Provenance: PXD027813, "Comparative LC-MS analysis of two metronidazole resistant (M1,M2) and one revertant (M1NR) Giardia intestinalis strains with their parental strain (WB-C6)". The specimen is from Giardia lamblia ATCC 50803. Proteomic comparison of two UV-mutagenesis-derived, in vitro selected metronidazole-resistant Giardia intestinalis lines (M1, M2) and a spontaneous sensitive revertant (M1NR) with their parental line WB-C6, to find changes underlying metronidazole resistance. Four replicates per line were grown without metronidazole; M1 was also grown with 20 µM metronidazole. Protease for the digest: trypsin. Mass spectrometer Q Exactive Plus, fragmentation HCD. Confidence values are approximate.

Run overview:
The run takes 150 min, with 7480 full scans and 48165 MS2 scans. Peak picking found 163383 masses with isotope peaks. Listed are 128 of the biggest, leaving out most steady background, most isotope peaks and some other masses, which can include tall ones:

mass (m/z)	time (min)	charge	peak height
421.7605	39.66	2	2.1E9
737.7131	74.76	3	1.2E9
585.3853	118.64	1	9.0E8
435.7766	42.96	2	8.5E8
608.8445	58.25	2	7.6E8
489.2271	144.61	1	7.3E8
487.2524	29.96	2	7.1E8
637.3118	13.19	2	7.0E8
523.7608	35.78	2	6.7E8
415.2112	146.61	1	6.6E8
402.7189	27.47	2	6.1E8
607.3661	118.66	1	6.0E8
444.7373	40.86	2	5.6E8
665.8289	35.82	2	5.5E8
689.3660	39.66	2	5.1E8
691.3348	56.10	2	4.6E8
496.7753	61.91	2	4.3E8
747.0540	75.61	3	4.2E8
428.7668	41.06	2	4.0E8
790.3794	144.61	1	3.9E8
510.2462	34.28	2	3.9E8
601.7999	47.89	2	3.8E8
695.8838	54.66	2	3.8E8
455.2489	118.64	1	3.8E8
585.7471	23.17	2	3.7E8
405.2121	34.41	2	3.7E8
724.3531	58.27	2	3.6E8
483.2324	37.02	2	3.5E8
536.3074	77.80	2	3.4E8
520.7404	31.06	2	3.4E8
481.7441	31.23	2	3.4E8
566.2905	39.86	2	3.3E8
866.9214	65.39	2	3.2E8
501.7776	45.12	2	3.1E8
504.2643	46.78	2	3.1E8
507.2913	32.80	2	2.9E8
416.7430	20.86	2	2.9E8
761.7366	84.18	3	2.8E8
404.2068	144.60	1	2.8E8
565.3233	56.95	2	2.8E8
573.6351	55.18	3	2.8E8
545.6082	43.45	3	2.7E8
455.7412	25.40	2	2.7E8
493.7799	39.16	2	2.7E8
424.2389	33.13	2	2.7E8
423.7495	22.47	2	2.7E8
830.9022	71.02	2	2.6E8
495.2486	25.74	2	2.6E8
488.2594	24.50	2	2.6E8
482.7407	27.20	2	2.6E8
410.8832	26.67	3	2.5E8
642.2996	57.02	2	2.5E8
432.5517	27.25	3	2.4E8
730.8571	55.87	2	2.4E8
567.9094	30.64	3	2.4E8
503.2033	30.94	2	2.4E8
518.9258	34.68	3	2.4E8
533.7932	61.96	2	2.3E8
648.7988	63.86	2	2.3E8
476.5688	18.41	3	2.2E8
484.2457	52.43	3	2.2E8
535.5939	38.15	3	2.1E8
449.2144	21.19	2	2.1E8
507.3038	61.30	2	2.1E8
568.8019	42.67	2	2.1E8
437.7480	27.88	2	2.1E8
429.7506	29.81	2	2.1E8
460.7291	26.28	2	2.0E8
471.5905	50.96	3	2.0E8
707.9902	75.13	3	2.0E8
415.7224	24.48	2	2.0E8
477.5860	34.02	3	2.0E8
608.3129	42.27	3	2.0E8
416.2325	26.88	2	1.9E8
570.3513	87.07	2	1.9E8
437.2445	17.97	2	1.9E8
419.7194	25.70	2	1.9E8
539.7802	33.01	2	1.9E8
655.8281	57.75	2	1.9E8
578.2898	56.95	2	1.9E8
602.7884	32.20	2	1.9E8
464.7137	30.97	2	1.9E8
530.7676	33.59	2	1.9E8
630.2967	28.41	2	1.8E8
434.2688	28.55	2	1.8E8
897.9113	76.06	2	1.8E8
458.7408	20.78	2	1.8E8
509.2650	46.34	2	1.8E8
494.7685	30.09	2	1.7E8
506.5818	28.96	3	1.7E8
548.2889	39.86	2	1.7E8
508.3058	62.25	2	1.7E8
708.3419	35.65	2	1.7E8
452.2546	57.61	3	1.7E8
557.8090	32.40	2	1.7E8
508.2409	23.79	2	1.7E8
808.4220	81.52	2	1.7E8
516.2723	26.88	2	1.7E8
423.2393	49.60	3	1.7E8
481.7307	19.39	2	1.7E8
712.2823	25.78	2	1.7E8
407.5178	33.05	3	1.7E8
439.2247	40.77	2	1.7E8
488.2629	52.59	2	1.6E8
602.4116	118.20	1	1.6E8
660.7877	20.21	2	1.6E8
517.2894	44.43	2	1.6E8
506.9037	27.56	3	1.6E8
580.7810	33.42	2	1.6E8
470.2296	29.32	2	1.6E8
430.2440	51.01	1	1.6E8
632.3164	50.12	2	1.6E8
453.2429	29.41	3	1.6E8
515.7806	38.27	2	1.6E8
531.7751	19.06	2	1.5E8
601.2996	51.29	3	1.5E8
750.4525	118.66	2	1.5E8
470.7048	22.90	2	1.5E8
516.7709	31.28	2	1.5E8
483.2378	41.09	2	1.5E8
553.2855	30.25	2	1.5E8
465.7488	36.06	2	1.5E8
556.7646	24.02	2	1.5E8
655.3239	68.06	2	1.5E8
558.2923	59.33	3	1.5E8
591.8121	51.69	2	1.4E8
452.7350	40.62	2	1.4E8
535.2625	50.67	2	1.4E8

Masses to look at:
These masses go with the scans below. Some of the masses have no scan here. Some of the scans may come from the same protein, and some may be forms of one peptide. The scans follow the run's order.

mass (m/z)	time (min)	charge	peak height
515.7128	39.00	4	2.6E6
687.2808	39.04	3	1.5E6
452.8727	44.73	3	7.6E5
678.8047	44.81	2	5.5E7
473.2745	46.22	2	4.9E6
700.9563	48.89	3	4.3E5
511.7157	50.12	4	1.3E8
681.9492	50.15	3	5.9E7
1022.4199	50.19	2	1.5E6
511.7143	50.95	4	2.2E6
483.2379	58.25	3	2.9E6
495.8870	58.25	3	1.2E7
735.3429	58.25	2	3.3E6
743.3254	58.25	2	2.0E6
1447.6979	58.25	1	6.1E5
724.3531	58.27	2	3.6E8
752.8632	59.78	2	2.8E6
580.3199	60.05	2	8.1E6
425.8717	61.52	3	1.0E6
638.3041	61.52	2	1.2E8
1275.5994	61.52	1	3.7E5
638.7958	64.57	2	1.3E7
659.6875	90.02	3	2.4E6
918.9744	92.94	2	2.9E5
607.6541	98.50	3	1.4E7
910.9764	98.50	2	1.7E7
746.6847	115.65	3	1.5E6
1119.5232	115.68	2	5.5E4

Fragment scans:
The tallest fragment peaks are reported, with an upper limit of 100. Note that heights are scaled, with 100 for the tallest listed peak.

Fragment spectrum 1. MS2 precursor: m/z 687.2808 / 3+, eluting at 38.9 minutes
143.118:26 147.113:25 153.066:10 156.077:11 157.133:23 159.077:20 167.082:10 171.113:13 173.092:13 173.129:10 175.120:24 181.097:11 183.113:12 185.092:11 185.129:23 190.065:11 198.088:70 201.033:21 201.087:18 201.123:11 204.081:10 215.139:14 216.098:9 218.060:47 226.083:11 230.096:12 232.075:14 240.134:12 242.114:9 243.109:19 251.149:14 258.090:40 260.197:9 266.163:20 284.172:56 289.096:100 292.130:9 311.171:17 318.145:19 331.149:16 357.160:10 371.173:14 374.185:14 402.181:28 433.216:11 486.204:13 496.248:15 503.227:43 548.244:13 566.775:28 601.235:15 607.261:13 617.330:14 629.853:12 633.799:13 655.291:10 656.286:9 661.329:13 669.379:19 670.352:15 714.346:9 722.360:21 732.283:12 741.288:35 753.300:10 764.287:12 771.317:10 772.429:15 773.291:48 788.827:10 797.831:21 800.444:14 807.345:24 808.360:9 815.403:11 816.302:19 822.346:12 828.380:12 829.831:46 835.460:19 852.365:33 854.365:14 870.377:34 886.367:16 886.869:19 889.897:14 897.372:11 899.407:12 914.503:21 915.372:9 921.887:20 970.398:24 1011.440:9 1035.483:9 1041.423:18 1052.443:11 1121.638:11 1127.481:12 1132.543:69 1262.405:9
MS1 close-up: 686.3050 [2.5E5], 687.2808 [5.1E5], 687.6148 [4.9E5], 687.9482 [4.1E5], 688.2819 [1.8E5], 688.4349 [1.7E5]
Peptide: GC[Carbamidomethyl]ALLGM[Oxidation]EC[Carbamidomethyl]HVC[Carbamidomethyl]C[Carbamidomethyl]PDHK - 0.99
Protein: ornithine carbamoyltransferase (GL50803_0010311, E2RTT6)
Interpreted peaks:
* 289.096 = b(3)
* 284.172 = y(2)
* 773.291 = y(12) 2+
* 218.060 = b(2)
* 829.831 = y(13) 2+
* 741.288 = y(12)-CH4SO 2+
* 402.181 = b(4)
* 147.113 = y(1)
* 797.831 = y(13)-CH4SO 2+
* 266.163 = y(2)-H2O
* 921.887 = y(15) 2+
* 816.302 = y(6)
* 886.869 = y(14) 2+ isotope
* 318.145 = int. LGM[Oxidation]
* 886.367 = y(14) 2+
* 496.248 = y(4)
* 374.185 = a(4)
* 889.897 = y(15)-CH4SO 2+
* 764.287 = y(12)-H2O 2+
* 897.372 = y(7)-H2O
* 190.065 = a(2)
* 1052.443 = y(8)
* 656.286 = y(5)
* 915.372 = y(7)

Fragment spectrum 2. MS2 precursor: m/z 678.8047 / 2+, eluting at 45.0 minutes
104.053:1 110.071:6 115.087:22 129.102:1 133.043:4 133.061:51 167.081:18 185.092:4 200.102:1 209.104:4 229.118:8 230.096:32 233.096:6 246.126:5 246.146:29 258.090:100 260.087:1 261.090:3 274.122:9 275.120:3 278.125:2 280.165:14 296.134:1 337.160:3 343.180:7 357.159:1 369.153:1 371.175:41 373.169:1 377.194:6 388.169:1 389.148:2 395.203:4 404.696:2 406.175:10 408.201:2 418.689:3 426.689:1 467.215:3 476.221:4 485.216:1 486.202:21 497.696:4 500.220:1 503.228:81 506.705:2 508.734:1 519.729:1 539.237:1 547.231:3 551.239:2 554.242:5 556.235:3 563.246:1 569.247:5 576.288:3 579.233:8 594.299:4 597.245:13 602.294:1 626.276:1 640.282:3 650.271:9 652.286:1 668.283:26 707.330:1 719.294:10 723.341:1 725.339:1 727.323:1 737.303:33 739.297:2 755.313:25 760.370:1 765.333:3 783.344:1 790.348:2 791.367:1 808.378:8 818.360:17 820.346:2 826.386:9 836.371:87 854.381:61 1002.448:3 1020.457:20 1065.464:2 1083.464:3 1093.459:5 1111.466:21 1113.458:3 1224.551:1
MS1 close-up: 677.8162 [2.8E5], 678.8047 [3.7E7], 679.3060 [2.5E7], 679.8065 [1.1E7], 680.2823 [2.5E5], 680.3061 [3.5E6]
Peptide: EMAQHASVPC[Carbamidomethyl]IN - 0.99
Protein: ornithine carbamoyltransferase (GL50803_0010311, E2RTT6)
Interpreted peaks:
* 258.090 = int. PC[Carbamidomethyl]
* 836.371 = b(8)-H2O
* 503.228 = y(4)
* 854.381 = b(8)
* 133.061 = y(1)
* 371.175 = int. PC[Carbamidomethyl]I
* 737.303 = b(7)-H2O
* 230.096 = int. PC[Carbamidomethyl]-CO
* 246.146 = y(2)
* 668.283 = b(6)
* 755.313 = b(7)
* 1111.466 = b(10)
* 486.202 = y(4)-NH3
* 597.245 = b(5)
* 406.175 = y(3)
* 274.122 = int. C[Carbamidomethyl]I
* 826.386 = a(8)
* 650.271 = b(6)-H2O
* 579.233 = b(5)-H2O
* 229.118 = y(2)-NH3
* 110.071 = imm. H
* 233.096 = a(2)
* 569.247 = a(5)
* 246.126 = int. C[Carbamidomethyl]I-CO
* 1093.459 = b(10)-H2O
* 133.043 = imm. C(cam)
* 209.104 = int. HA
* 395.203 = int. HASV
* 476.221 = b(9) 2+
* 1083.464 = a(10)
* 418.689 = b(8)-H2O 2+
* 337.160 = int. AQH
* 261.090 = b(2)
* 547.231 = b(10)-H2O 2+
* 467.215 = b(9)-H2O 2+
* 556.235 = b(10) 2+
* 640.282 = a(6)
* 278.125 = int. HAS-H2O
* 408.201 = int. AQHA
* 389.148 = y(3)-NH3
* 602.294 = y(5)
* 760.370 = y(7)
* 485.216 = y(4)-H2O
* 727.323 = a(7)
* 296.134 = int. HAS
* 200.102 = int. AQ
* 369.153 = b(7)-H2O 2+
* 1224.551 = b(11)
* 104.053 = imm. M
* 357.159 = int. VPC[Carbamidomethyl]

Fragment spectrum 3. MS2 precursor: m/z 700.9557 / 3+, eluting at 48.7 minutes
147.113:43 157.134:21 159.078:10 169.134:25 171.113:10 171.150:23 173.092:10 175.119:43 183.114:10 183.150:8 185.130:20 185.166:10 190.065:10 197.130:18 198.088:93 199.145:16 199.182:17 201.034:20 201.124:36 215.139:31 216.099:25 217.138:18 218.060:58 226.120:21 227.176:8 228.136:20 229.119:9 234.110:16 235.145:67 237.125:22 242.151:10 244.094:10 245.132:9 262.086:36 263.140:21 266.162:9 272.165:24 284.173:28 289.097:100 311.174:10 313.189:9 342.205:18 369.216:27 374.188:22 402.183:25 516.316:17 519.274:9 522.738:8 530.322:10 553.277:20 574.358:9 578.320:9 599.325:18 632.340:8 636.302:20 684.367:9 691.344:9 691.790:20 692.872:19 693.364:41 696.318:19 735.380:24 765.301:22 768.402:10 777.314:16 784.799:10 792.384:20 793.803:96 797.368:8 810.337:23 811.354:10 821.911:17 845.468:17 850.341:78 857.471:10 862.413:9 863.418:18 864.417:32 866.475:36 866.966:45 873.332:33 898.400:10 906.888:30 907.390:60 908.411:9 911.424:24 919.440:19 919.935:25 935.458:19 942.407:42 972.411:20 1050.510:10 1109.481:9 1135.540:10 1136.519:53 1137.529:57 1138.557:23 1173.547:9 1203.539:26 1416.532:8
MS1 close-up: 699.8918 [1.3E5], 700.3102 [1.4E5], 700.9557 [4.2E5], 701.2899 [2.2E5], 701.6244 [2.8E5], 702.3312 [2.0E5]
Against scan 1, the neutral mass is about 41.02 Da heavier. The peaks in common include that scan's b(2), b(3), b(4), y(1) and y(2). Moved by the same mass, divided by the ion's charge: scan 1's y(12) 2+ to 793.803, y(13) 2+ to 850.341, y(14) 2+ to 906.888, y(15) 2+ to 942.407.
Peptide: GC[Carbamidomethyl]ALLGMEC[Carbamidomethyl]HVC[Carbamidomethyl]C[Carbamidomethyl]PD[Carbamidomethyl]HK - 0.70
Protein: ornithine carbamoyltransferase (GL50803_0010311, E2RTT6), if the peptide is right
Interpreted peaks:
* 289.097 = b(3)
* 793.803 = y(12) 2+
* 850.341 = y(13) 2+
* 907.390 = y(14) 2+ isotope
* 218.060 = b(2)
* 147.113 = y(1)
* 942.407 = y(15) 2+
* 873.332 = y(6)
* 906.888 = y(14) 2+
* 284.173 = y(2)
* 402.183 = b(4)
* 765.301 = y(11) 2+
* 374.188 = a(4)
* 553.277 = y(4)
* 972.411 = y(7)
* 190.065 = a(2)
* 784.799 = y(12)-H2O 2+
* 1109.481 = y(8)
* 266.162 = y(2)-H2O

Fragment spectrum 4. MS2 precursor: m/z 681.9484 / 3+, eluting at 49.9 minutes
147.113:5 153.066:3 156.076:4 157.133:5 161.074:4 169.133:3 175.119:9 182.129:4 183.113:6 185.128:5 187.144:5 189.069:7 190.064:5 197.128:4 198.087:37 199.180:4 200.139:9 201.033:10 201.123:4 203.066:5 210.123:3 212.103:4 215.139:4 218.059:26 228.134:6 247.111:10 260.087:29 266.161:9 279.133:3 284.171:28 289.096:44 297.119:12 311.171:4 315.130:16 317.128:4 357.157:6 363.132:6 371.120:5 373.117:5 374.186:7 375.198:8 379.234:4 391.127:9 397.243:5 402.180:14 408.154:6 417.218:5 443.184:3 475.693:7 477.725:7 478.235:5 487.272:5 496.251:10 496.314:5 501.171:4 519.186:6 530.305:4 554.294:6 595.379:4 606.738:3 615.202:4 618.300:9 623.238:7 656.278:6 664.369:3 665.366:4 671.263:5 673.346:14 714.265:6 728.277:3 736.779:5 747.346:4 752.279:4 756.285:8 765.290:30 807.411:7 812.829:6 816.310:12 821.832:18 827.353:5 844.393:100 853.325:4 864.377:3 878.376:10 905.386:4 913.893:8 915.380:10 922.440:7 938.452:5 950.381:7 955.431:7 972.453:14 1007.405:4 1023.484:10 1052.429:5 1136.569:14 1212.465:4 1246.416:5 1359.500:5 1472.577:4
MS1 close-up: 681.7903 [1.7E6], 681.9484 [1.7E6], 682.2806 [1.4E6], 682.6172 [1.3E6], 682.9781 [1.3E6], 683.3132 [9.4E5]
Compared with scan 1, the neutral mass is about 16.00 Da lighter. The peaks in common include scan 1's b(4), y(1), y(2), y(4), y(5), y(6), y(7) and y(8). Shifted by that mass, divided by the ion's charge: that scan's y(12) 2+ to 765.290, y(13) 2+ to 821.832, y(14) 2+ to 878.376, y(15) 2+ to 913.893.
Peptide: GC[Carbamidomethyl]ALLGMEC[Carbamidomethyl]HVC[Carbamidomethyl]C[Carbamidomethyl]PDHK - 0.99
Protein: ornithine carbamoyltransferase (GL50803_0010311, E2RTT6)
Interpreted peaks:
* 289.096 = b(3)
* 765.290 = y(12) 2+
* 284.171 = y(2)
* 218.059 = b(2)
* 821.832 = y(13) 2+
* 402.180 = b(4)
* 816.310 = y(6)
* 878.376 = y(14) 2+
* 915.380 = y(7)
* 496.251 = y(4)
* 266.161 = y(2)-H2O
* 913.893 = y(15) 2+
* 756.285 = y(12)-H2O 2+
* 374.186 = a(4)
* 656.278 = y(5)
* 812.829 = y(13)-H2O 2+
* 190.064 = a(2)
* 147.113 = y(1)
* 1052.429 = y(8)
* 671.263 = y(10) 2+
* 736.779 = y(11) 2+
* 373.117 = int. C[Carbamidomethyl]PD
* 905.386 = y(15)-NH3 2+
* 1212.465 = y(9)
* 606.738 = y(9) 2+
Probable co-eluting peptide: QVLTDNYINQR (2+, m/z 682.35): y(1) 175.119, b(2) 228.134, y(3) 417.218, y(4) 530.305, y(6) 807.411, y(7) 922.440, y(8) 1023.484, y(9) 1136.569

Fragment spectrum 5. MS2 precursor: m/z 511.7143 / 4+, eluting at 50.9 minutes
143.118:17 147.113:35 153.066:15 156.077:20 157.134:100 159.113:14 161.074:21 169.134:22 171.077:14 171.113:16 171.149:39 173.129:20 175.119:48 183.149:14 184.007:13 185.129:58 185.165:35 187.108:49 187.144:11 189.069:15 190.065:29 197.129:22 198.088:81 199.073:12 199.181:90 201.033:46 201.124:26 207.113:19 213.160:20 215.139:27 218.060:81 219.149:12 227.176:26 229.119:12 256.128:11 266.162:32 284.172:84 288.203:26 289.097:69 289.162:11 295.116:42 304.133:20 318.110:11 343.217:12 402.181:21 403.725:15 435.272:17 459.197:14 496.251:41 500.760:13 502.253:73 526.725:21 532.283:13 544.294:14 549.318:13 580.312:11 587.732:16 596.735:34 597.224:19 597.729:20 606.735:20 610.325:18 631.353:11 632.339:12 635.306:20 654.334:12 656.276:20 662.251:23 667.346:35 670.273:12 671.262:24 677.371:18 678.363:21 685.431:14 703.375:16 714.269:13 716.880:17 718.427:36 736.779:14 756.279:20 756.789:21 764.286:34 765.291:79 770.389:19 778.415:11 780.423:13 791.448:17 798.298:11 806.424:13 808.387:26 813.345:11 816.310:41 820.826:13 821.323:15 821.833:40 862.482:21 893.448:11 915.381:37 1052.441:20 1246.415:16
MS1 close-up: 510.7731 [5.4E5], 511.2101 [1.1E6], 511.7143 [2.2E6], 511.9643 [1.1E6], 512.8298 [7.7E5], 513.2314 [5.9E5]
Same neutral mass as scan 4, in a different charge state. Shared peaks include that scan's y(6), y(7), y(8), y(9) 2+, y(10) 2+, y(11) 2+, y(12) 2+ and y(13) 2+.
Peptide: GC[Carbamidomethyl]ALLGMEC[Carbamidomethyl]HVC[Carbamidomethyl]C[Carbamidomethyl]PDHK - 0.99
Protein: ornithine carbamoyltransferase (GL50803_0010311, E2RTT6)
Interpreted peaks:
* 284.172 = y(2)
* 218.060 = b(2)
* 765.291 = y(12) 2+
* 289.097 = b(3)
* 816.310 = y(6)
* 496.251 = y(4)
* 821.833 = y(13) 2+
* 915.381 = y(7)
* 147.113 = y(1)
* 266.162 = y(2)-H2O
* 190.065 = a(2)
* 671.262 = y(10) 2+
* 662.251 = y(10)-H2O 2+
* 526.725 = y(8) 2+
* 402.181 = b(4)
* 597.729 = y(9)-H2O 2+
* 756.279 = y(12)-H2O 2+
* 1052.441 = y(8)
* 606.735 = y(9) 2+
* 656.276 = y(5)
* 736.779 = y(11) 2+
* 798.298 = y(6)-H2O
* 318.110 = int. GME

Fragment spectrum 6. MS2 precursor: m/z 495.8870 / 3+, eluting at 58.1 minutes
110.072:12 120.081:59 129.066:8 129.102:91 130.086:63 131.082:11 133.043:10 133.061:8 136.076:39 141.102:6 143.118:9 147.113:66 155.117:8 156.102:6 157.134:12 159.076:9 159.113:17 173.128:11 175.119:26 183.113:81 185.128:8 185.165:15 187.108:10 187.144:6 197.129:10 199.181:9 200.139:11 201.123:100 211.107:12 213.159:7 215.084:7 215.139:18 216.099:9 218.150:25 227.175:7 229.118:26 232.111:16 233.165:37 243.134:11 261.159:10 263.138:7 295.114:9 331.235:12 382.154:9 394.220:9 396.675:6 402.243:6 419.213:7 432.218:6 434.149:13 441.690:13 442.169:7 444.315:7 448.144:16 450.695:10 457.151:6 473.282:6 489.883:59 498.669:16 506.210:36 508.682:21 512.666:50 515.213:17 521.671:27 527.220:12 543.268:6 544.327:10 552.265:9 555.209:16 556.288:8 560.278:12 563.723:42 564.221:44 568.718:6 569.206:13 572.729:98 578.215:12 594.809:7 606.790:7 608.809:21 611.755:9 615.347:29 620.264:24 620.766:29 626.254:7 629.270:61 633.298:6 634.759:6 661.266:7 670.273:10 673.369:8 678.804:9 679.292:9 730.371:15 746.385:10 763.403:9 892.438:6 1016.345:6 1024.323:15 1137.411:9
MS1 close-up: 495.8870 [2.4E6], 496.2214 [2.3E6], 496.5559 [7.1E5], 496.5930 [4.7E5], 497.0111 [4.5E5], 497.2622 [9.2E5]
Peptide: EVIDEC[Carbamidomethyl]EEIIAK + a calcium ion in place of two protons (+37.947 Da) (site open) - 0.90
Protein: ornithine carbamoyltransferase (GL50803_0010311, E2RTT6)
Interpreted peaks:
* 201.123 = a(2)
* 572.729 = y(9) 2+
* 129.102 = y(1)-H2O
* 147.113 = y(1)
* 130.086 = y(1)-NH3
* 629.270 = y(10) 2+
* 489.883 = precursor-H2O 3+
* 564.221 = y(9)-NH3 2+
* 563.723 = y(9)-H2O 2+
* 506.210 = y(8)-H2O 2+
* 620.766 = y(10)-H2O 2+ isotope
* 229.118 = b(2)
* 218.150 = y(2)
* 620.264 = y(10)-H2O 2+
* 215.139 = int. EI-CO
* 515.213 = y(8) 2+
* 1024.323 = b(8)-H2O
* 185.165 = int. VI-CO
* 441.690 = y(7)-H2O 2+
* 331.235 = y(3)
* 157.134 = int. IA-CO
* 211.107 = b(2)-H2O
* 200.139 = y(2)-H2O
* 243.134 = int. EI
* 450.695 = y(7) 2+
* 133.043 = imm. C(cam)
* 382.154 = y(9) 3+
* 1137.411 = b(9)-H2O
* 199.181 = int. II-CO
* 678.804 = y(11) 2+
* 185.128 = int. IA
* 444.315 = y(4)
* 227.175 = int. II
* 213.159 = int. VI

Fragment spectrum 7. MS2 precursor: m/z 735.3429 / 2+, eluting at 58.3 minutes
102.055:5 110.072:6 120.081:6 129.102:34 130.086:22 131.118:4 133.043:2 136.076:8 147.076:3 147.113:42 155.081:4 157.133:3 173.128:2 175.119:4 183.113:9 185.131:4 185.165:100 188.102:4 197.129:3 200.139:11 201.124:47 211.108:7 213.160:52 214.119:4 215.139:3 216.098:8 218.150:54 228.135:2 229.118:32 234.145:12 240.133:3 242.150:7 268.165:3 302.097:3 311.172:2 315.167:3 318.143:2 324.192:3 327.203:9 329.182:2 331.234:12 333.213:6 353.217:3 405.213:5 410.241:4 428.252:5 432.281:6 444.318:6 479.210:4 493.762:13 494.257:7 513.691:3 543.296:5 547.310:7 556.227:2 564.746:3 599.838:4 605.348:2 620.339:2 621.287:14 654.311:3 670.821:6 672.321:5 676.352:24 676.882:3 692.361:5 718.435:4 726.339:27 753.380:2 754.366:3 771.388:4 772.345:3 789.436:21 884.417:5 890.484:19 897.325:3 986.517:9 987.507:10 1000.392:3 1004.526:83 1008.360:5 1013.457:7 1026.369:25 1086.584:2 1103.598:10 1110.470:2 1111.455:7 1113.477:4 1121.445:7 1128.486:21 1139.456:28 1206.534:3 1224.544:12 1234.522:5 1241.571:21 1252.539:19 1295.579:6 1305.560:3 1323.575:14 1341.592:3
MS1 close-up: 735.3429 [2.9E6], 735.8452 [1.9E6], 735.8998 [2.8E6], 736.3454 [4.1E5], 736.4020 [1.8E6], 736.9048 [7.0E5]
Against scan 6, the neutral mass is about 15.97 Da lighter. Shared peaks include scan 6's b(2), y(1), y(2), y(3) and y(4). Shifted by that mass, divided by the ion's charge: that scan's y(9) 2+ to 564.746, y(10) 2+ to 621.287, y(11) 2+ to 670.821.
Peptide: EVIDEC[Carbamidomethyl]EEIIAK plus a sodium ion in place of a proton (+21.982 Da), site not determined - 0.90
Protein: ornithine carbamoyltransferase (GL50803_0010311, E2RTT6)
Interpreted peaks:
* 185.165 = int. VI-CO
* 218.150 = y(2)
* 213.160 = int. VI
* 201.124 = a(2)
* 147.113 = y(1)
* 129.102 = y(1)-H2O
* 229.118 = b(2)
* 1139.456 = b(9)
* 726.339 = precursor-H2O 2+
* 1026.369 = b(8)
* 130.086 = y(1)-NH3
* 1128.486 = y(9)
* 1241.571 = y(10)
* 1252.539 = b(10)
* 1323.575 = b(11)
* 621.287 = y(10) 2+
* 1224.544 = y(10)-NH3
* 331.234 = y(3)
* 200.139 = y(2)-H2O
* 211.108 = b(2)-H2O
* 1111.455 = y(9)-NH3
* 1121.445 = b(9)-H2O
* 1013.457 = y(8)
* 1295.579 = a(11)
* 670.821 = y(11) 2+
* 444.318 = y(4)
* 1008.360 = b(8)-H2O
* 1234.522 = b(10)-H2O
* 884.417 = y(7)
* 102.055 = a(1)
* 1305.560 = b(11)-H2O
* 564.746 = y(9) 2+
* 324.192 = b(3)-H2O
* 897.325 = b(7)
* 133.043 = imm. C(cam)
* 1110.470 = y(9)-H2O

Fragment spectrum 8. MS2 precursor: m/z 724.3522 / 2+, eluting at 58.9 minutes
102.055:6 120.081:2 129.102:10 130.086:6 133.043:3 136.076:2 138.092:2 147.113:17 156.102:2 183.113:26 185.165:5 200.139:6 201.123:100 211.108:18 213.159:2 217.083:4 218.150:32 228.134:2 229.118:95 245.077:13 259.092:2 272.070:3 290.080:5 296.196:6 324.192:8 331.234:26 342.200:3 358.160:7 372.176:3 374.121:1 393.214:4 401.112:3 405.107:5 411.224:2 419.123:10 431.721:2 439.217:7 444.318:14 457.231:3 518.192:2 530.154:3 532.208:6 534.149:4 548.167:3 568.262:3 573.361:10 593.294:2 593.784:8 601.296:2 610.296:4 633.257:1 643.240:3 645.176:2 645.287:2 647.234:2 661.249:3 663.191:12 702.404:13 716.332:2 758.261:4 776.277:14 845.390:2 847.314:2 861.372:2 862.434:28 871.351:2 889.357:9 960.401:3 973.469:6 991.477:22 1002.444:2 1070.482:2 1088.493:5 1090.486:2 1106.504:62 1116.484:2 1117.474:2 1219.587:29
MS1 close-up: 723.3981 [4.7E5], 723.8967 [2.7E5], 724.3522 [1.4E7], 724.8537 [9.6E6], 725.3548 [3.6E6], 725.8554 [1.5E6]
Compared with scan 7, the neutral mass is about 21.98 Da lighter. Shared peaks include that scan's b(2), y(1), y(2), y(3) and y(4). Shifted by that mass: scan 7's b(9) to 1117.474, y(7) to 862.434, y(8) to 991.477, y(9) to 1106.504, y(10) to 1219.587.
Peptide: EVIDEC[Carbamidomethyl]EEIIAK - 0.99
Protein: ornithine carbamoyltransferase (GL50803_0010311, E2RTT6)
Interpreted peaks:
* 201.123 = a(2)
* 229.118 = b(2)
* 1106.504 = y(9)
* 218.150 = y(2)
* 1219.587 = y(10)
* 862.434 = y(7)
* 331.234 = y(3)
* 991.477 = y(8)
* 211.108 = b(2)-H2O
* 147.113 = y(1)
* 444.318 = y(4)
* 702.404 = y(6)
* 245.077 = int. DE
* 129.102 = y(1)-H2O
* 419.123 = int. EC[Carbamidomethyl]E
* 573.361 = y(5)
* 324.192 = b(3)-H2O
* 358.160 = int. IDE
* 439.217 = b(4)-H2O
* 102.055 = a(1)
* 200.139 = y(2)-H2O
* 130.086 = y(1)-NH3
* 532.208 = int. C[Carbamidomethyl]EEI
* 973.469 = y(8)-H2O
* 185.165 = int. VI-CO
* 290.080 = int. EC[Carbamidomethyl]
* 405.107 = int. DEC[Carbamidomethyl]
* 1088.493 = y(9)-H2O
* 610.296 = y(10) 2+
* 534.149 = int. DEC[Carbamidomethyl]E
* 217.083 = int. DE-CO
* 548.167 = int. EC[Carbamidomethyl]EE
* 342.200 = b(3)
* 568.262 = b(5)-H2O
* 401.112 = int. EC[Carbamidomethyl]E-H2O
* 133.043 = imm. C(cam)
* 372.176 = int. EEI
* 272.070 = int. EC[Carbamidomethyl]-H2O
* 457.231 = b(4)
* 431.721 = y(7) 2+
* 213.159 = int. VI
* 259.092 = int. EE
* 518.192 = int. IDEC[Carbamidomethyl]
* 1117.474 = b(9)
* 601.296 = y(10)-H2O 2+

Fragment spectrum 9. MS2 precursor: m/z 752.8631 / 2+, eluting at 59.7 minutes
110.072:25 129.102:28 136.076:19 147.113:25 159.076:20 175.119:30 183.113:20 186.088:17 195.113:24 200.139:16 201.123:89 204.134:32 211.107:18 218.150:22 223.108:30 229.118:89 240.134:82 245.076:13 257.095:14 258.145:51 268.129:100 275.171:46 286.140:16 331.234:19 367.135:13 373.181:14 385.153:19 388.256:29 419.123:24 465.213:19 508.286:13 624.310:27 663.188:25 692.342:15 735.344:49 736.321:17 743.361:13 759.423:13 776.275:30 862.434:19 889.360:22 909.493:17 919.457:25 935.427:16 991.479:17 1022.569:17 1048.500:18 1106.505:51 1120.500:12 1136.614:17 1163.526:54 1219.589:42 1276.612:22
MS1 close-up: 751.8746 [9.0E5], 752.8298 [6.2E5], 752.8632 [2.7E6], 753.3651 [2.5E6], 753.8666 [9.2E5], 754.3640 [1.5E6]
Peptide: EVIDEC[Carbamidomethyl]E[Carbamidomethyl]EIIAK - 0.35 or EVIDEC[Carbamidomethyl]EE[Carbamidomethyl]IIAK - 0.30
Too few site-determining ions to place the modification firmly.
Protein: ornithine carbamoyltransferase (GL50803_0010311, E2RTT6), if the peptide is right
Interpreted peaks for the leading candidate:
* 229.118 = b(2)
* 201.123 = a(2)
* 1163.526 = y(9)
* 129.102 = y(1)-H2O
* 147.113 = y(1)
* 919.457 = y(7)
* 218.150 = y(2)
* 1276.612 = y(10)
* 331.234 = y(3)
* 1048.500 = y(8)
* 211.107 = b(2)-H2O
* 200.139 = y(2)-H2O
* 759.423 = y(6)

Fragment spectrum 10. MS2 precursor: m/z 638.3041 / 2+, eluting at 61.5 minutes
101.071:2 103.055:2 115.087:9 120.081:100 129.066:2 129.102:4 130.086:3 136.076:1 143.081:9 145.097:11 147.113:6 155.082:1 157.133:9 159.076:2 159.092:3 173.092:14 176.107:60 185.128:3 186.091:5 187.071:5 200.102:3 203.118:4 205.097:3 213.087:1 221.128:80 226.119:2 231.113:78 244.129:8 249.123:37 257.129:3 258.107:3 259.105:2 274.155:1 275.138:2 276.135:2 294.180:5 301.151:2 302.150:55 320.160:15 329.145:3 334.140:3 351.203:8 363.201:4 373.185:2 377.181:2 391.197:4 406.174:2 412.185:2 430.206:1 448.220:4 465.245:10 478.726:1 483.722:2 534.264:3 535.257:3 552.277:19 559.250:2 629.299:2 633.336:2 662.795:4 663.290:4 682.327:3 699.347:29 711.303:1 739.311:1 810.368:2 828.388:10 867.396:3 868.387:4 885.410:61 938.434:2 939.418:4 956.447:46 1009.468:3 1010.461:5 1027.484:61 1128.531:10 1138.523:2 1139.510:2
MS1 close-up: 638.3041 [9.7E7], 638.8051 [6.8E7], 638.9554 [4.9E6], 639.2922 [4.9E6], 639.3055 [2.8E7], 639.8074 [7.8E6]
Peptide: FTAAGEFSNGFK - 0.99
Protein: ornithine carbamoyltransferase (GL50803_0010311, E2RTT6)
Interpreted peaks:
* 120.081 = imm. F
* 221.128 = a(2)
* 231.113 = b(2)-H2O
* 1027.484 = y(10)
* 885.410 = y(8)
* 302.150 = b(3)-H2O
* 956.447 = y(9)
* 249.123 = b(2)
* 699.347 = y(6)
* 552.277 = y(5)
* 320.160 = b(3)
* 173.092 = int. TA
* 145.097 = int. TA-CO
* 1128.531 = y(11)
* 828.388 = y(7)
* 465.245 = y(4)
* 143.081 = int. AA
* 115.087 = int. AA-CO
* 351.203 = y(3)
* 244.129 = int. TAA
* 147.113 = y(1)
* 187.071 = int. GE
* 1010.461 = y(10)-NH3
* 294.180 = y(2)
* 448.220 = b(5)
* 363.201 = a(4)
* 868.387 = y(8)-NH3
* 129.102 = y(1)-H2O
* 939.418 = y(9)-NH3
* 391.197 = b(4)
* 1009.468 = y(10)-H2O
* 205.097 = int. GF
* 867.396 = y(8)-H2O
* 258.107 = int. AGE
* 334.140 = int. GEF
* 200.102 = int. AAG
* 329.145 = int. AAGE
* 130.086 = y(1)-NH3
* 534.264 = y(5)-H2O
* 301.151 = int. TAAG
* 629.299 = precursor-H2O 2+
* 406.174 = int. FSNG
* 373.185 = b(4)-H2O
* 101.071 = int. AG-CO
* 559.250 = b(6)-H2O
* 938.434 = y(9)-H2O
* 226.119 = int. TAA-H2O
* 159.076 = int. GE-CO
* 259.105 = int. SNG
* 129.066 = int. AG
* 478.726 = y(9) 2+
* 155.082 = int. TA-H2O
* 430.206 = b(5)-H2O

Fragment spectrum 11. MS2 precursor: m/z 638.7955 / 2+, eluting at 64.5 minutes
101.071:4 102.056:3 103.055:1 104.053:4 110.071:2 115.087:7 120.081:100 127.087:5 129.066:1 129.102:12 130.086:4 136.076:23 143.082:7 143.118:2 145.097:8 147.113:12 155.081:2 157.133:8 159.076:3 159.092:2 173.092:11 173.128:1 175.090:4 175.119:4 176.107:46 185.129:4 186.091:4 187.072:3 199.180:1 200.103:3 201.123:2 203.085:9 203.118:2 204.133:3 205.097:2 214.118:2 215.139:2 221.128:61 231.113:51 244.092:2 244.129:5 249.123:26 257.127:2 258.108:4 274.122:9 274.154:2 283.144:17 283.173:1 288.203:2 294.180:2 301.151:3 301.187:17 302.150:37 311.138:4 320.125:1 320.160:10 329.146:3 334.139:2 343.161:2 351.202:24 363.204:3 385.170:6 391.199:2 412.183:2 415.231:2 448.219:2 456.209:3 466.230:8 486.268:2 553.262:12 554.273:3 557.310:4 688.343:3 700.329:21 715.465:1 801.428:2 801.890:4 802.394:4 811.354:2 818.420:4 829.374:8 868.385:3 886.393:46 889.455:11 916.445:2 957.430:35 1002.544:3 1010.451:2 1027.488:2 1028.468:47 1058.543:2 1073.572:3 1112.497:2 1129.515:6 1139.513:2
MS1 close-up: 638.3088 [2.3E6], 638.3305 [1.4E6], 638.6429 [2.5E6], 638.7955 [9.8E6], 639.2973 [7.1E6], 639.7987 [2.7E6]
Against scan 10, the neutral mass is about 0.98 Da heavier. Shared peaks include scan 10's b(2), b(3), b(4), b(5), y(1), y(2) and y(3). Shifted by that mass: scan 10's y(4) to 466.230, y(5) to 553.262, y(6) to 700.329, y(7) to 829.374, y(8) to 886.393.
Peptide: FTAAGEFSN[Deamidated]GFK - 0.99
Protein: ornithine carbamoyltransferase (GL50803_0010311, E2RTT6)
Interpreted peaks:
* 120.081 = imm. F
* 221.128 = a(2)
* 231.113 = b(2)-H2O
* 1028.468 = y(10)
* 886.393 = y(8)
* 302.150 = b(3)-H2O
* 957.430 = y(9)
* 249.123 = b(2)
* 351.202 = y(3)
* 700.329 = y(6)
* 553.262 = y(5)
* 147.113 = y(1)
* 129.102 = y(1)-H2O
* 173.092 = int. TA
* 320.160 = b(3)
* 145.097 = int. TA-CO
* 466.230 = y(4)
* 829.374 = y(7)
* 143.082 = int. AA
* 115.087 = int. AA-CO
* 1129.515 = y(11)
* 244.129 = int. TAA
* 130.086 = y(1)-NH3
* 258.108 = int. AGE
* 101.071 = int. AG-CO
* 159.076 = int. GE-CO
* 187.072 = int. GE
* 329.146 = int. AAGE
* 363.204 = a(4)
* 102.056 = imm. E
* 868.385 = y(8)-H2O
* 200.103 = int. AAG
* 301.151 = int. TAAG
* 294.180 = y(2)
* 448.219 = b(5)
* 811.354 = b(8)
* 391.199 = b(4)
* 334.139 = int. GEF
* 1112.497 = y(11)-NH3
* 155.081 = int. TA-H2O
* 1010.451 = y(10)-H2O
* 205.097 = int. GF
* 129.066 = int. AG
* 320.125 = int. N[Deamidated]GF

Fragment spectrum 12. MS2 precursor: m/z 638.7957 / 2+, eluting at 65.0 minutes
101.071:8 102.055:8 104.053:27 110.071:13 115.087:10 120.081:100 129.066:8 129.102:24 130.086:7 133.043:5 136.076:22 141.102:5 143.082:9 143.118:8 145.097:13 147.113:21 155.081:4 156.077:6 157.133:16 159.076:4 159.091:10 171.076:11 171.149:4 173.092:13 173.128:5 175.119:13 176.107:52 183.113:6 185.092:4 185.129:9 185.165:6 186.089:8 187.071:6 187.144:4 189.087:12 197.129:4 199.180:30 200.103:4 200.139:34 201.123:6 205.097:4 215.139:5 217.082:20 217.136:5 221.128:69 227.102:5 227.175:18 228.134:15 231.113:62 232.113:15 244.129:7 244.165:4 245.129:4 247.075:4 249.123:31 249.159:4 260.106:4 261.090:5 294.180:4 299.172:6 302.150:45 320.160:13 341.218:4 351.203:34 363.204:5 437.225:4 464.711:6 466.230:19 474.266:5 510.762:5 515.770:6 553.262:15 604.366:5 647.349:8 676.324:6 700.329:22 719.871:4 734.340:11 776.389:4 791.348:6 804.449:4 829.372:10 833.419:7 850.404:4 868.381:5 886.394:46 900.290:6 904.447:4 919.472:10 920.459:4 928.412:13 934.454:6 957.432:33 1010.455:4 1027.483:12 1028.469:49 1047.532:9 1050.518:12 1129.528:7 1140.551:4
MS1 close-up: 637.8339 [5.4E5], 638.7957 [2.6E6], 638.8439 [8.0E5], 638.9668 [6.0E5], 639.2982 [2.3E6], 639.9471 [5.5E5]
Same precursor as scan 11. The peaks in common include scan 11's y(3), y(4), y(5), y(6), y(7), y(8), y(9) and y(10).
Peptide: FTAAGEFSN[Deamidated]GFK - 0.99
Protein: ornithine carbamoyltransferase (GL50803_0010311, E2RTT6)
Interpreted peaks:
* 120.081 = imm. F
* 221.128 = a(2)
* 231.113 = b(2)-H2O
* 1028.469 = y(10)
* 886.394 = y(8)
* 302.150 = b(3)-H2O
* 351.203 = y(3)
* 957.432 = y(9)
* 249.123 = b(2)
* 129.102 = y(1)-H2O
* 700.329 = y(6)
* 147.113 = y(1)
* 466.230 = y(4)
* 553.262 = y(5)
* 145.097 = int. TA-CO
* 173.092 = int. TA
* 320.160 = b(3)
* 829.372 = y(7)
* 115.087 = int. AA-CO
* 143.082 = int. AA
* 102.055 = imm. E
* 101.071 = int. AG-CO
* 129.066 = int. AG
* 130.086 = y(1)-NH3
* 244.129 = int. TAA
* 187.071 = int. GE
* 868.381 = y(8)-H2O
* 205.097 = int. GF
* 294.180 = y(2)
* 155.081 = int. TA-H2O
* 1010.455 = y(10)-H2O
* 159.076 = int. GE-CO
* 200.103 = int. AAG

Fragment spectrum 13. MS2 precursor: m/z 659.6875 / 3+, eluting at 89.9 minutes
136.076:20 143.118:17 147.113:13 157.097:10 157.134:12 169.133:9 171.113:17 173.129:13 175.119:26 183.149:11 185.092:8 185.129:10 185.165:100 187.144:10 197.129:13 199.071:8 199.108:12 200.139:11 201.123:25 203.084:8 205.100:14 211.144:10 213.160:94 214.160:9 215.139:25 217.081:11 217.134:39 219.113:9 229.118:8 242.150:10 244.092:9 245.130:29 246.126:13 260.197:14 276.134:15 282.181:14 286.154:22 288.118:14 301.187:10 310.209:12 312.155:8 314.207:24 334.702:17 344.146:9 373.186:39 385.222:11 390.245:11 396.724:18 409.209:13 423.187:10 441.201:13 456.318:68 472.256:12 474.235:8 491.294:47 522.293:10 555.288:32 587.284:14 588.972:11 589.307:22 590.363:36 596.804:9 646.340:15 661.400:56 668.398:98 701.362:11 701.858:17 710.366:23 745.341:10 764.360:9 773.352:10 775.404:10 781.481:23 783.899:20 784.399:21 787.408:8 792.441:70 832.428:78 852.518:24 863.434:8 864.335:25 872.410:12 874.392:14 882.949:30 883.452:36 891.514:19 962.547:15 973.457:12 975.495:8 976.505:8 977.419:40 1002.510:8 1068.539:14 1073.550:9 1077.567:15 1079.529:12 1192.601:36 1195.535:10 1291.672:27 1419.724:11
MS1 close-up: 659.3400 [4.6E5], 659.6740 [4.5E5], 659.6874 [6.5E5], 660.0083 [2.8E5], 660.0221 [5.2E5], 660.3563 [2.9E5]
Peptide: VLTPFQVDDAVMAVTSKR - 0.99
Protein: ornithine carbamoyltransferase (GL50803_0010311, E2RTT6)
Interpreted peaks:
* 185.165 = a(2)
* 213.160 = b(2)
* 832.428 = y(15) 2+
* 792.441 = y(7)
* 661.400 = y(6)
* 491.294 = y(4)
* 217.134 = int. PF-CO
* 373.186 = int. PFQ
* 590.363 = y(5)
* 883.452 = b(8)-NH3
* 1192.601 = y(11)
* 555.288 = y(15) 3+
* 882.949 = y(16) 2+
* 245.130 = int. PF
* 1291.672 = y(12)
* 175.119 = y(1)
* 201.123 = int. VT
* 215.139 = int. LT
* 314.207 = b(3)
* 710.366 = y(13) 2+
* 589.307 = y(16) 3+ isotope
* 784.399 = y(14) 2+ isotope
* 783.899 = y(14) 2+
* 891.514 = y(8)
* 396.724 = y(7) 2+
* 143.118 = int. AV-CO
* 171.113 = int. AV
* 701.858 = y(13)-NH3 2+
* 276.134 = int. FQ
* 1077.567 = y(10)
* 962.547 = y(9)
* 646.340 = y(12) 2+
* 587.284 = int. PFQVD
* 1068.539 = b(10)-H2O
* 197.129 = int. LT-H2O
* 173.129 = int. VT-CO
* 199.108 = int. TP
* 472.256 = int. PFQV
* 1419.724 = y(13)
* 588.972 = y(16) 3+
* 701.362 = y(13)-H2O 2+
* 390.245 = y(3)
* 187.144 = int. LT-CO
* 775.404 = y(7)-NH3
* 596.804 = y(11) 2+
* 474.235 = int. TPFQ
* 203.084 = int. MA
Probable co-eluting peptide: TMDKDASDLFALPDPVLK (3+, m/z 659.34): y(1) 147.113, y(2) 260.197, y(4) 456.318, y(6) 668.398, y(7) 781.481, y(8) 852.518, b(11) 1195.535

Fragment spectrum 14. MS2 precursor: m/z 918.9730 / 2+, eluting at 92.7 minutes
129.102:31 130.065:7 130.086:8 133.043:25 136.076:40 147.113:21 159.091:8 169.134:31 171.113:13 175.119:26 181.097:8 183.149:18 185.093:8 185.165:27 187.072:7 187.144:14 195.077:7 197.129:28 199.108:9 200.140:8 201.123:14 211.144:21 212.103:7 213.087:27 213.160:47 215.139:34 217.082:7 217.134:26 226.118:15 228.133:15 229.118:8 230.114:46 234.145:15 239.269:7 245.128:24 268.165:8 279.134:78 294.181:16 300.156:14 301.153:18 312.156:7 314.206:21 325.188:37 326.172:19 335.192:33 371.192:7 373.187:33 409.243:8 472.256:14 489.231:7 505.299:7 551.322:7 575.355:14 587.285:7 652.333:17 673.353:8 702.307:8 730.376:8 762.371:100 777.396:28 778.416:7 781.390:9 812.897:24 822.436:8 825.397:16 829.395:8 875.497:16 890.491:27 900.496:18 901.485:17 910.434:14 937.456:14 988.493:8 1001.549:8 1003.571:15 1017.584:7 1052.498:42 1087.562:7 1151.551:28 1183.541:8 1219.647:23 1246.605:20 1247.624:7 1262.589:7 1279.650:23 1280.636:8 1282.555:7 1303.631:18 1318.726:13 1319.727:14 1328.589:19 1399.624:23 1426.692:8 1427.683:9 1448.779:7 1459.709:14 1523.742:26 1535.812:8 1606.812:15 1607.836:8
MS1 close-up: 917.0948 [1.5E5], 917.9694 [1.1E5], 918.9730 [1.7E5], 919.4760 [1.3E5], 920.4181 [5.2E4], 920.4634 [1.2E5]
Against scan 13, the neutral mass is about 140.11 Da lighter. Recurring here: that scan's b(2) and b(3). Shifted by that mass: that scan's y(7) to 652.333 (y(6) here), y(9) to 822.436 (y(8) here), y(10) to 937.456 (y(9) here), y(11) to 1052.498 (y(10) here), y(12) to 1151.551 (y(11) here).
Peptide: VLTPFQVDDAVM[Oxidation]AVTSK - 0.99
Protein: ornithine carbamoyltransferase (GL50803_0010311, E2RTT6)
Interpreted peaks:
* 762.371 = y(14) 2+
* 213.160 = b(2)
* 1052.498 = y(10)
* 373.187 = int. PFQ
* 335.192 = y(3)
* 129.102 = y(1)-H2O
* 1151.551 = y(11)
* 185.165 = a(2)
* 1523.742 = y(14)
* 812.897 = y(15) 2+
* 147.113 = y(1)
* 314.206 = b(3)
* 652.333 = y(6)
* 234.145 = y(2)
* 472.256 = int. PFQV
* 937.456 = y(9)
* 1427.683 = y(13) isotope
* 988.493 = y(10)-CH4SO
* 130.086 = y(1)-NH3
* 822.436 = y(8)
* 730.376 = y(14)-CH4SO 2+
* 702.307 = int. PFQVDD
* 1426.692 = y(13)
* 1262.589 = y(12)-NH3
* 587.285 = int. PFQVD
* 505.299 = y(5)
* 1087.562 = y(11)-CH4SO

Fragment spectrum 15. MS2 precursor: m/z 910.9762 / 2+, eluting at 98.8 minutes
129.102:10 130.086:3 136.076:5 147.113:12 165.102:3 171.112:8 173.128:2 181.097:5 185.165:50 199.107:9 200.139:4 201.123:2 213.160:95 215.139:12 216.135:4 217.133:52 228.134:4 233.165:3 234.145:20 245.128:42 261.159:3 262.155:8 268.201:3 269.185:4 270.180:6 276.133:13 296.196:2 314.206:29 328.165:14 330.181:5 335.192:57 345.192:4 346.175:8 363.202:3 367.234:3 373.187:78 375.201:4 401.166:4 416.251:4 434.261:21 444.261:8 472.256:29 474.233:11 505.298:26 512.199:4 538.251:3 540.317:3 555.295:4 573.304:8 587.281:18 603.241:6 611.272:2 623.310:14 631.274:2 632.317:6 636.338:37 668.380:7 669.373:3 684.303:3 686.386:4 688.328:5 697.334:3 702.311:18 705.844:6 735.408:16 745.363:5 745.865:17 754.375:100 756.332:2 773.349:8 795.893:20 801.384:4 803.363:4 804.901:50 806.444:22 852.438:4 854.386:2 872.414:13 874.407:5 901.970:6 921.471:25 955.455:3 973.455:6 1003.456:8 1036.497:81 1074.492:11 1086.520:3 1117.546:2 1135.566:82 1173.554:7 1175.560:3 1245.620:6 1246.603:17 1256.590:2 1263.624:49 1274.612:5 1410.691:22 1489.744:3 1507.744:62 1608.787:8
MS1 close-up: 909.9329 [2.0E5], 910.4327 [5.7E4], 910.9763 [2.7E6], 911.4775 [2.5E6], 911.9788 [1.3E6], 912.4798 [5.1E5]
Compared with scan 14, the neutral mass is about 15.99 Da lighter. Shared peaks include that scan's b(2), b(3), y(1), y(2), y(3) and y(5). Shifted by that mass: scan 14's y(6) to 636.338, y(8) to 806.444, y(9) to 921.471, y(10) to 1036.497, y(11) to 1135.566.
Peptide: VLTPFQVDDAVMAVTSK - 0.99
Protein: ornithine carbamoyltransferase (GL50803_0010311, E2RTT6)
Interpreted peaks:
* 754.375 = y(14) 2+
* 213.160 = b(2)
* 1135.566 = y(11)
* 1036.497 = y(10)
* 373.187 = int. PFQ
* 1507.744 = y(14)
* 335.192 = y(3)
* 217.133 = int. PF-CO
* 185.165 = a(2)
* 804.901 = y(15) 2+
* 1263.624 = y(12)
* 245.128 = int. PF
* 636.338 = y(6)
* 314.206 = b(3)
* 472.256 = int. PFQV
* 505.298 = y(5)
* 921.471 = y(9)
* 1410.691 = y(13)
* 806.444 = y(8)
* 434.261 = y(4)
* 795.893 = y(15)-H2O 2+
* 234.145 = y(2)
* 702.311 = int. PFQVDD
* 587.281 = int. PFQVD
* 1246.603 = y(12)-NH3
* 745.865 = y(14)-NH3 2+
* 735.408 = y(7)
* 328.165 = int. TPF-H2O
* 623.310 = y(12)-H2O 2+
* 276.133 = int. FQ
* 215.139 = int. LT
* 147.113 = y(1)
* 474.233 = int. TPFQ
* 129.102 = y(1)-H2O
* 199.107 = int. TP
* 346.175 = int. TPF
* 1608.787 = y(15)
* 171.112 = int. AV
* 668.380 = b(6)-H2O
* 1245.620 = y(12)-H2O
* 632.317 = y(12) 2+
* 705.844 = y(13) 2+
* 901.970 = precursor-H2O 2+
* 181.097 = int. TP-H2O
* 745.363 = y(14)-H2O 2+
* 228.134 = int. QV
* 686.386 = b(6)
* 852.438 = y(16)-H2O 2+
* 200.139 = int. QV-CO
* 375.201 = int. FQV
* 401.166 = int. VDDA
* 416.251 = y(4)-H2O
* 216.135 = y(2)-H2O
* 540.317 = b(5)-H2O
* 130.086 = y(1)-NH3
* 697.334 = y(13)-NH3 2+
* 1489.744 = y(14)-H2O
* 296.196 = b(3)-H2O
* 1117.546 = y(11)-H2O
* 201.123 = int. VT
* 173.128 = int. VT-CO

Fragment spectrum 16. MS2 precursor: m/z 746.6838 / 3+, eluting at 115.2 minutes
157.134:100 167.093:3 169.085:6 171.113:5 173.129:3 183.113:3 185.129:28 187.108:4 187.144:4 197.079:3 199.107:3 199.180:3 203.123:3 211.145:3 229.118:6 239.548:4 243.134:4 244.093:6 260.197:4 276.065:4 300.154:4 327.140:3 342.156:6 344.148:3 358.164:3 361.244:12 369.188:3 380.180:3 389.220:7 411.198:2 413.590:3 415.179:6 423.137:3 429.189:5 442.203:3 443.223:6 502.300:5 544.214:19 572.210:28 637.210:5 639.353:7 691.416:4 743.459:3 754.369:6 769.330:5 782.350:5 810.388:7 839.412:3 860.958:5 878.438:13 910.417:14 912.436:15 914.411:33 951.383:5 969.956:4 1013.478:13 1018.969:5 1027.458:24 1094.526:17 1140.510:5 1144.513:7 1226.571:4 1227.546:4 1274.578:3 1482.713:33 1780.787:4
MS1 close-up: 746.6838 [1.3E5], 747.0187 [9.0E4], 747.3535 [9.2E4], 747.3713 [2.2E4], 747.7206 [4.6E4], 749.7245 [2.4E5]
Peptide: ALDDFGHPLQMVC[Carbamidomethyl]DFMTIK - 0.99
Protein: ornithine carbamoyltransferase (GL50803_0010311, E2RTT6)
Interpreted peaks:
* 157.134 = a(2)
* 1482.713 = y(12)
* 914.411 = y(7)
* 185.129 = b(2)
* 1027.458 = y(17) 2+
* 1094.526 = b(10)
* 912.436 = y(15) 2+
* 1013.478 = y(8)
* 361.244 = y(3)
* 1144.513 = y(9)
* 810.388 = y(13) 2+
* 639.353 = y(5)
* 342.156 = int. FGH
* 229.118 = int. LD
* 754.369 = y(6)
* 415.179 = b(4)
* 276.065 = int. C[Carbamidomethyl]D
* 969.956 = y(16) 2+
* 260.197 = y(2)
* 300.154 = b(3)
* 211.145 = int. PL

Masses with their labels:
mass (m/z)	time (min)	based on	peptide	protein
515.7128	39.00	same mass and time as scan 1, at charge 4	GC[Carbamidomethyl]ALLGM[Oxidation]EC[Carbamidomethyl]HVC[Carbamidomethyl]C[Carbamidomethyl]PDHK	ornithine carbamoyltransferase (E2RTT6)
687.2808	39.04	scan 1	GC[Carbamidomethyl]ALLGM[Oxidation]EC[Carbamidomethyl]HVC[Carbamidomethyl]C[Carbamidomethyl]PDHK	ornithine carbamoyltransferase (E2RTT6)
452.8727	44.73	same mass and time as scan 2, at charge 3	EMAQHASVPC[Carbamidomethyl]IN	ornithine carbamoyltransferase (E2RTT6)
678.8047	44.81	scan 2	EMAQHASVPC[Carbamidomethyl]IN	ornithine carbamoyltransferase (E2RTT6)
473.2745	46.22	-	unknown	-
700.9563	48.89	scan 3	GC[Carbamidomethyl]ALLGMEC[Carbamidomethyl]HVC[Carbamidomethyl]C[Carbamidomethyl]PD[Carbamidomethyl]HK (uncertain)	ornithine carbamoyltransferase (E2RTT6), if the peptide is right
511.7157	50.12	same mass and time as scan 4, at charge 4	GC[Carbamidomethyl]ALLGMEC[Carbamidomethyl]HVC[Carbamidomethyl]C[Carbamidomethyl]PDHK	ornithine carbamoyltransferase (E2RTT6)
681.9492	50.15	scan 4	GC[Carbamidomethyl]ALLGMEC[Carbamidomethyl]HVC[Carbamidomethyl]C[Carbamidomethyl]PDHK	ornithine carbamoyltransferase (E2RTT6)
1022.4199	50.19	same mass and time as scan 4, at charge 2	GC[Carbamidomethyl]ALLGMEC[Carbamidomethyl]HVC[Carbamidomethyl]C[Carbamidomethyl]PDHK	ornithine carbamoyltransferase (E2RTT6)
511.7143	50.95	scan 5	GC[Carbamidomethyl]ALLGMEC[Carbamidomethyl]HVC[Carbamidomethyl]C[Carbamidomethyl]PDHK	ornithine carbamoyltransferase (E2RTT6)
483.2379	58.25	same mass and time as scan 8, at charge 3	EVIDEC[Carbamidomethyl]EEIIAK	ornithine carbamoyltransferase (E2RTT6)
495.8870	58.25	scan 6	EVIDEC[Carbamidomethyl]EEIIAK and a calcium ion in place of two protons (+37.947 Da), position not fixed by the fragments	ornithine carbamoyltransferase (E2RTT6)
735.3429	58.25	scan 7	EVIDEC[Carbamidomethyl]EEIIAK with a sodium ion in place of a proton (+21.982 Da) (unlocalised)	ornithine carbamoyltransferase (E2RTT6)
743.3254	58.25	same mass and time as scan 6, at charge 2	EVIDEC[Carbamidomethyl]EEIIAK with a calcium ion in place of two protons (+37.947 Da) (unlocalised)	ornithine carbamoyltransferase (E2RTT6)
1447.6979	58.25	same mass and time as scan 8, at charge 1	EVIDEC[Carbamidomethyl]EEIIAK	ornithine carbamoyltransferase (E2RTT6)
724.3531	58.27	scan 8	EVIDEC[Carbamidomethyl]EEIIAK	ornithine carbamoyltransferase (E2RTT6)
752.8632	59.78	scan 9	EVIDEC[Carbamidomethyl]E[Carbamidomethyl]EIIAK (only a guess)	ornithine carbamoyltransferase (E2RTT6), if the peptide is right
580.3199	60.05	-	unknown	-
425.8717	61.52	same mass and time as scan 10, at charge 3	FTAAGEFSNGFK	ornithine carbamoyltransferase (E2RTT6)
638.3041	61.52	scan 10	FTAAGEFSNGFK	ornithine carbamoyltransferase (E2RTT6)
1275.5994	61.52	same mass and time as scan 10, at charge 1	FTAAGEFSNGFK	ornithine carbamoyltransferase (E2RTT6)
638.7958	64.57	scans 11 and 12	FTAAGEFSN[Deamidated]GFK	ornithine carbamoyltransferase (E2RTT6)
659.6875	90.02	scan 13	VLTPFQVDDAVMAVTSKR	ornithine carbamoyltransferase (E2RTT6)
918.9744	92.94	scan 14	VLTPFQVDDAVM[Oxidation]AVTSK	ornithine carbamoyltransferase (E2RTT6)
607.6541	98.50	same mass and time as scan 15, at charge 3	VLTPFQVDDAVMAVTSK	ornithine carbamoyltransferase (E2RTT6)
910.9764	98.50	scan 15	VLTPFQVDDAVMAVTSK	ornithine carbamoyltransferase (E2RTT6)
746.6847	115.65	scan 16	ALDDFGHPLQMVC[Carbamidomethyl]DFMTIK	ornithine carbamoyltransferase (E2RTT6)
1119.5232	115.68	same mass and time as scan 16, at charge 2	ALDDFGHPLQMVC[Carbamidomethyl]DFMTIK	ornithine carbamoyltransferase (E2RTT6)

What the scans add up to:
- Scans 1, 2, 4, 5, 6, 7, 8, 10, 11, 12, 13, 14, 15 and 16: 7 peptides of ornithine carbamoyltransferase (GL50803_0010311, E2RTT6). These scans cover residues 115-145, 148-159, 180-196, 203-214 and 258-275 of its 327 residues. Scans 3 and 9 may belong here too.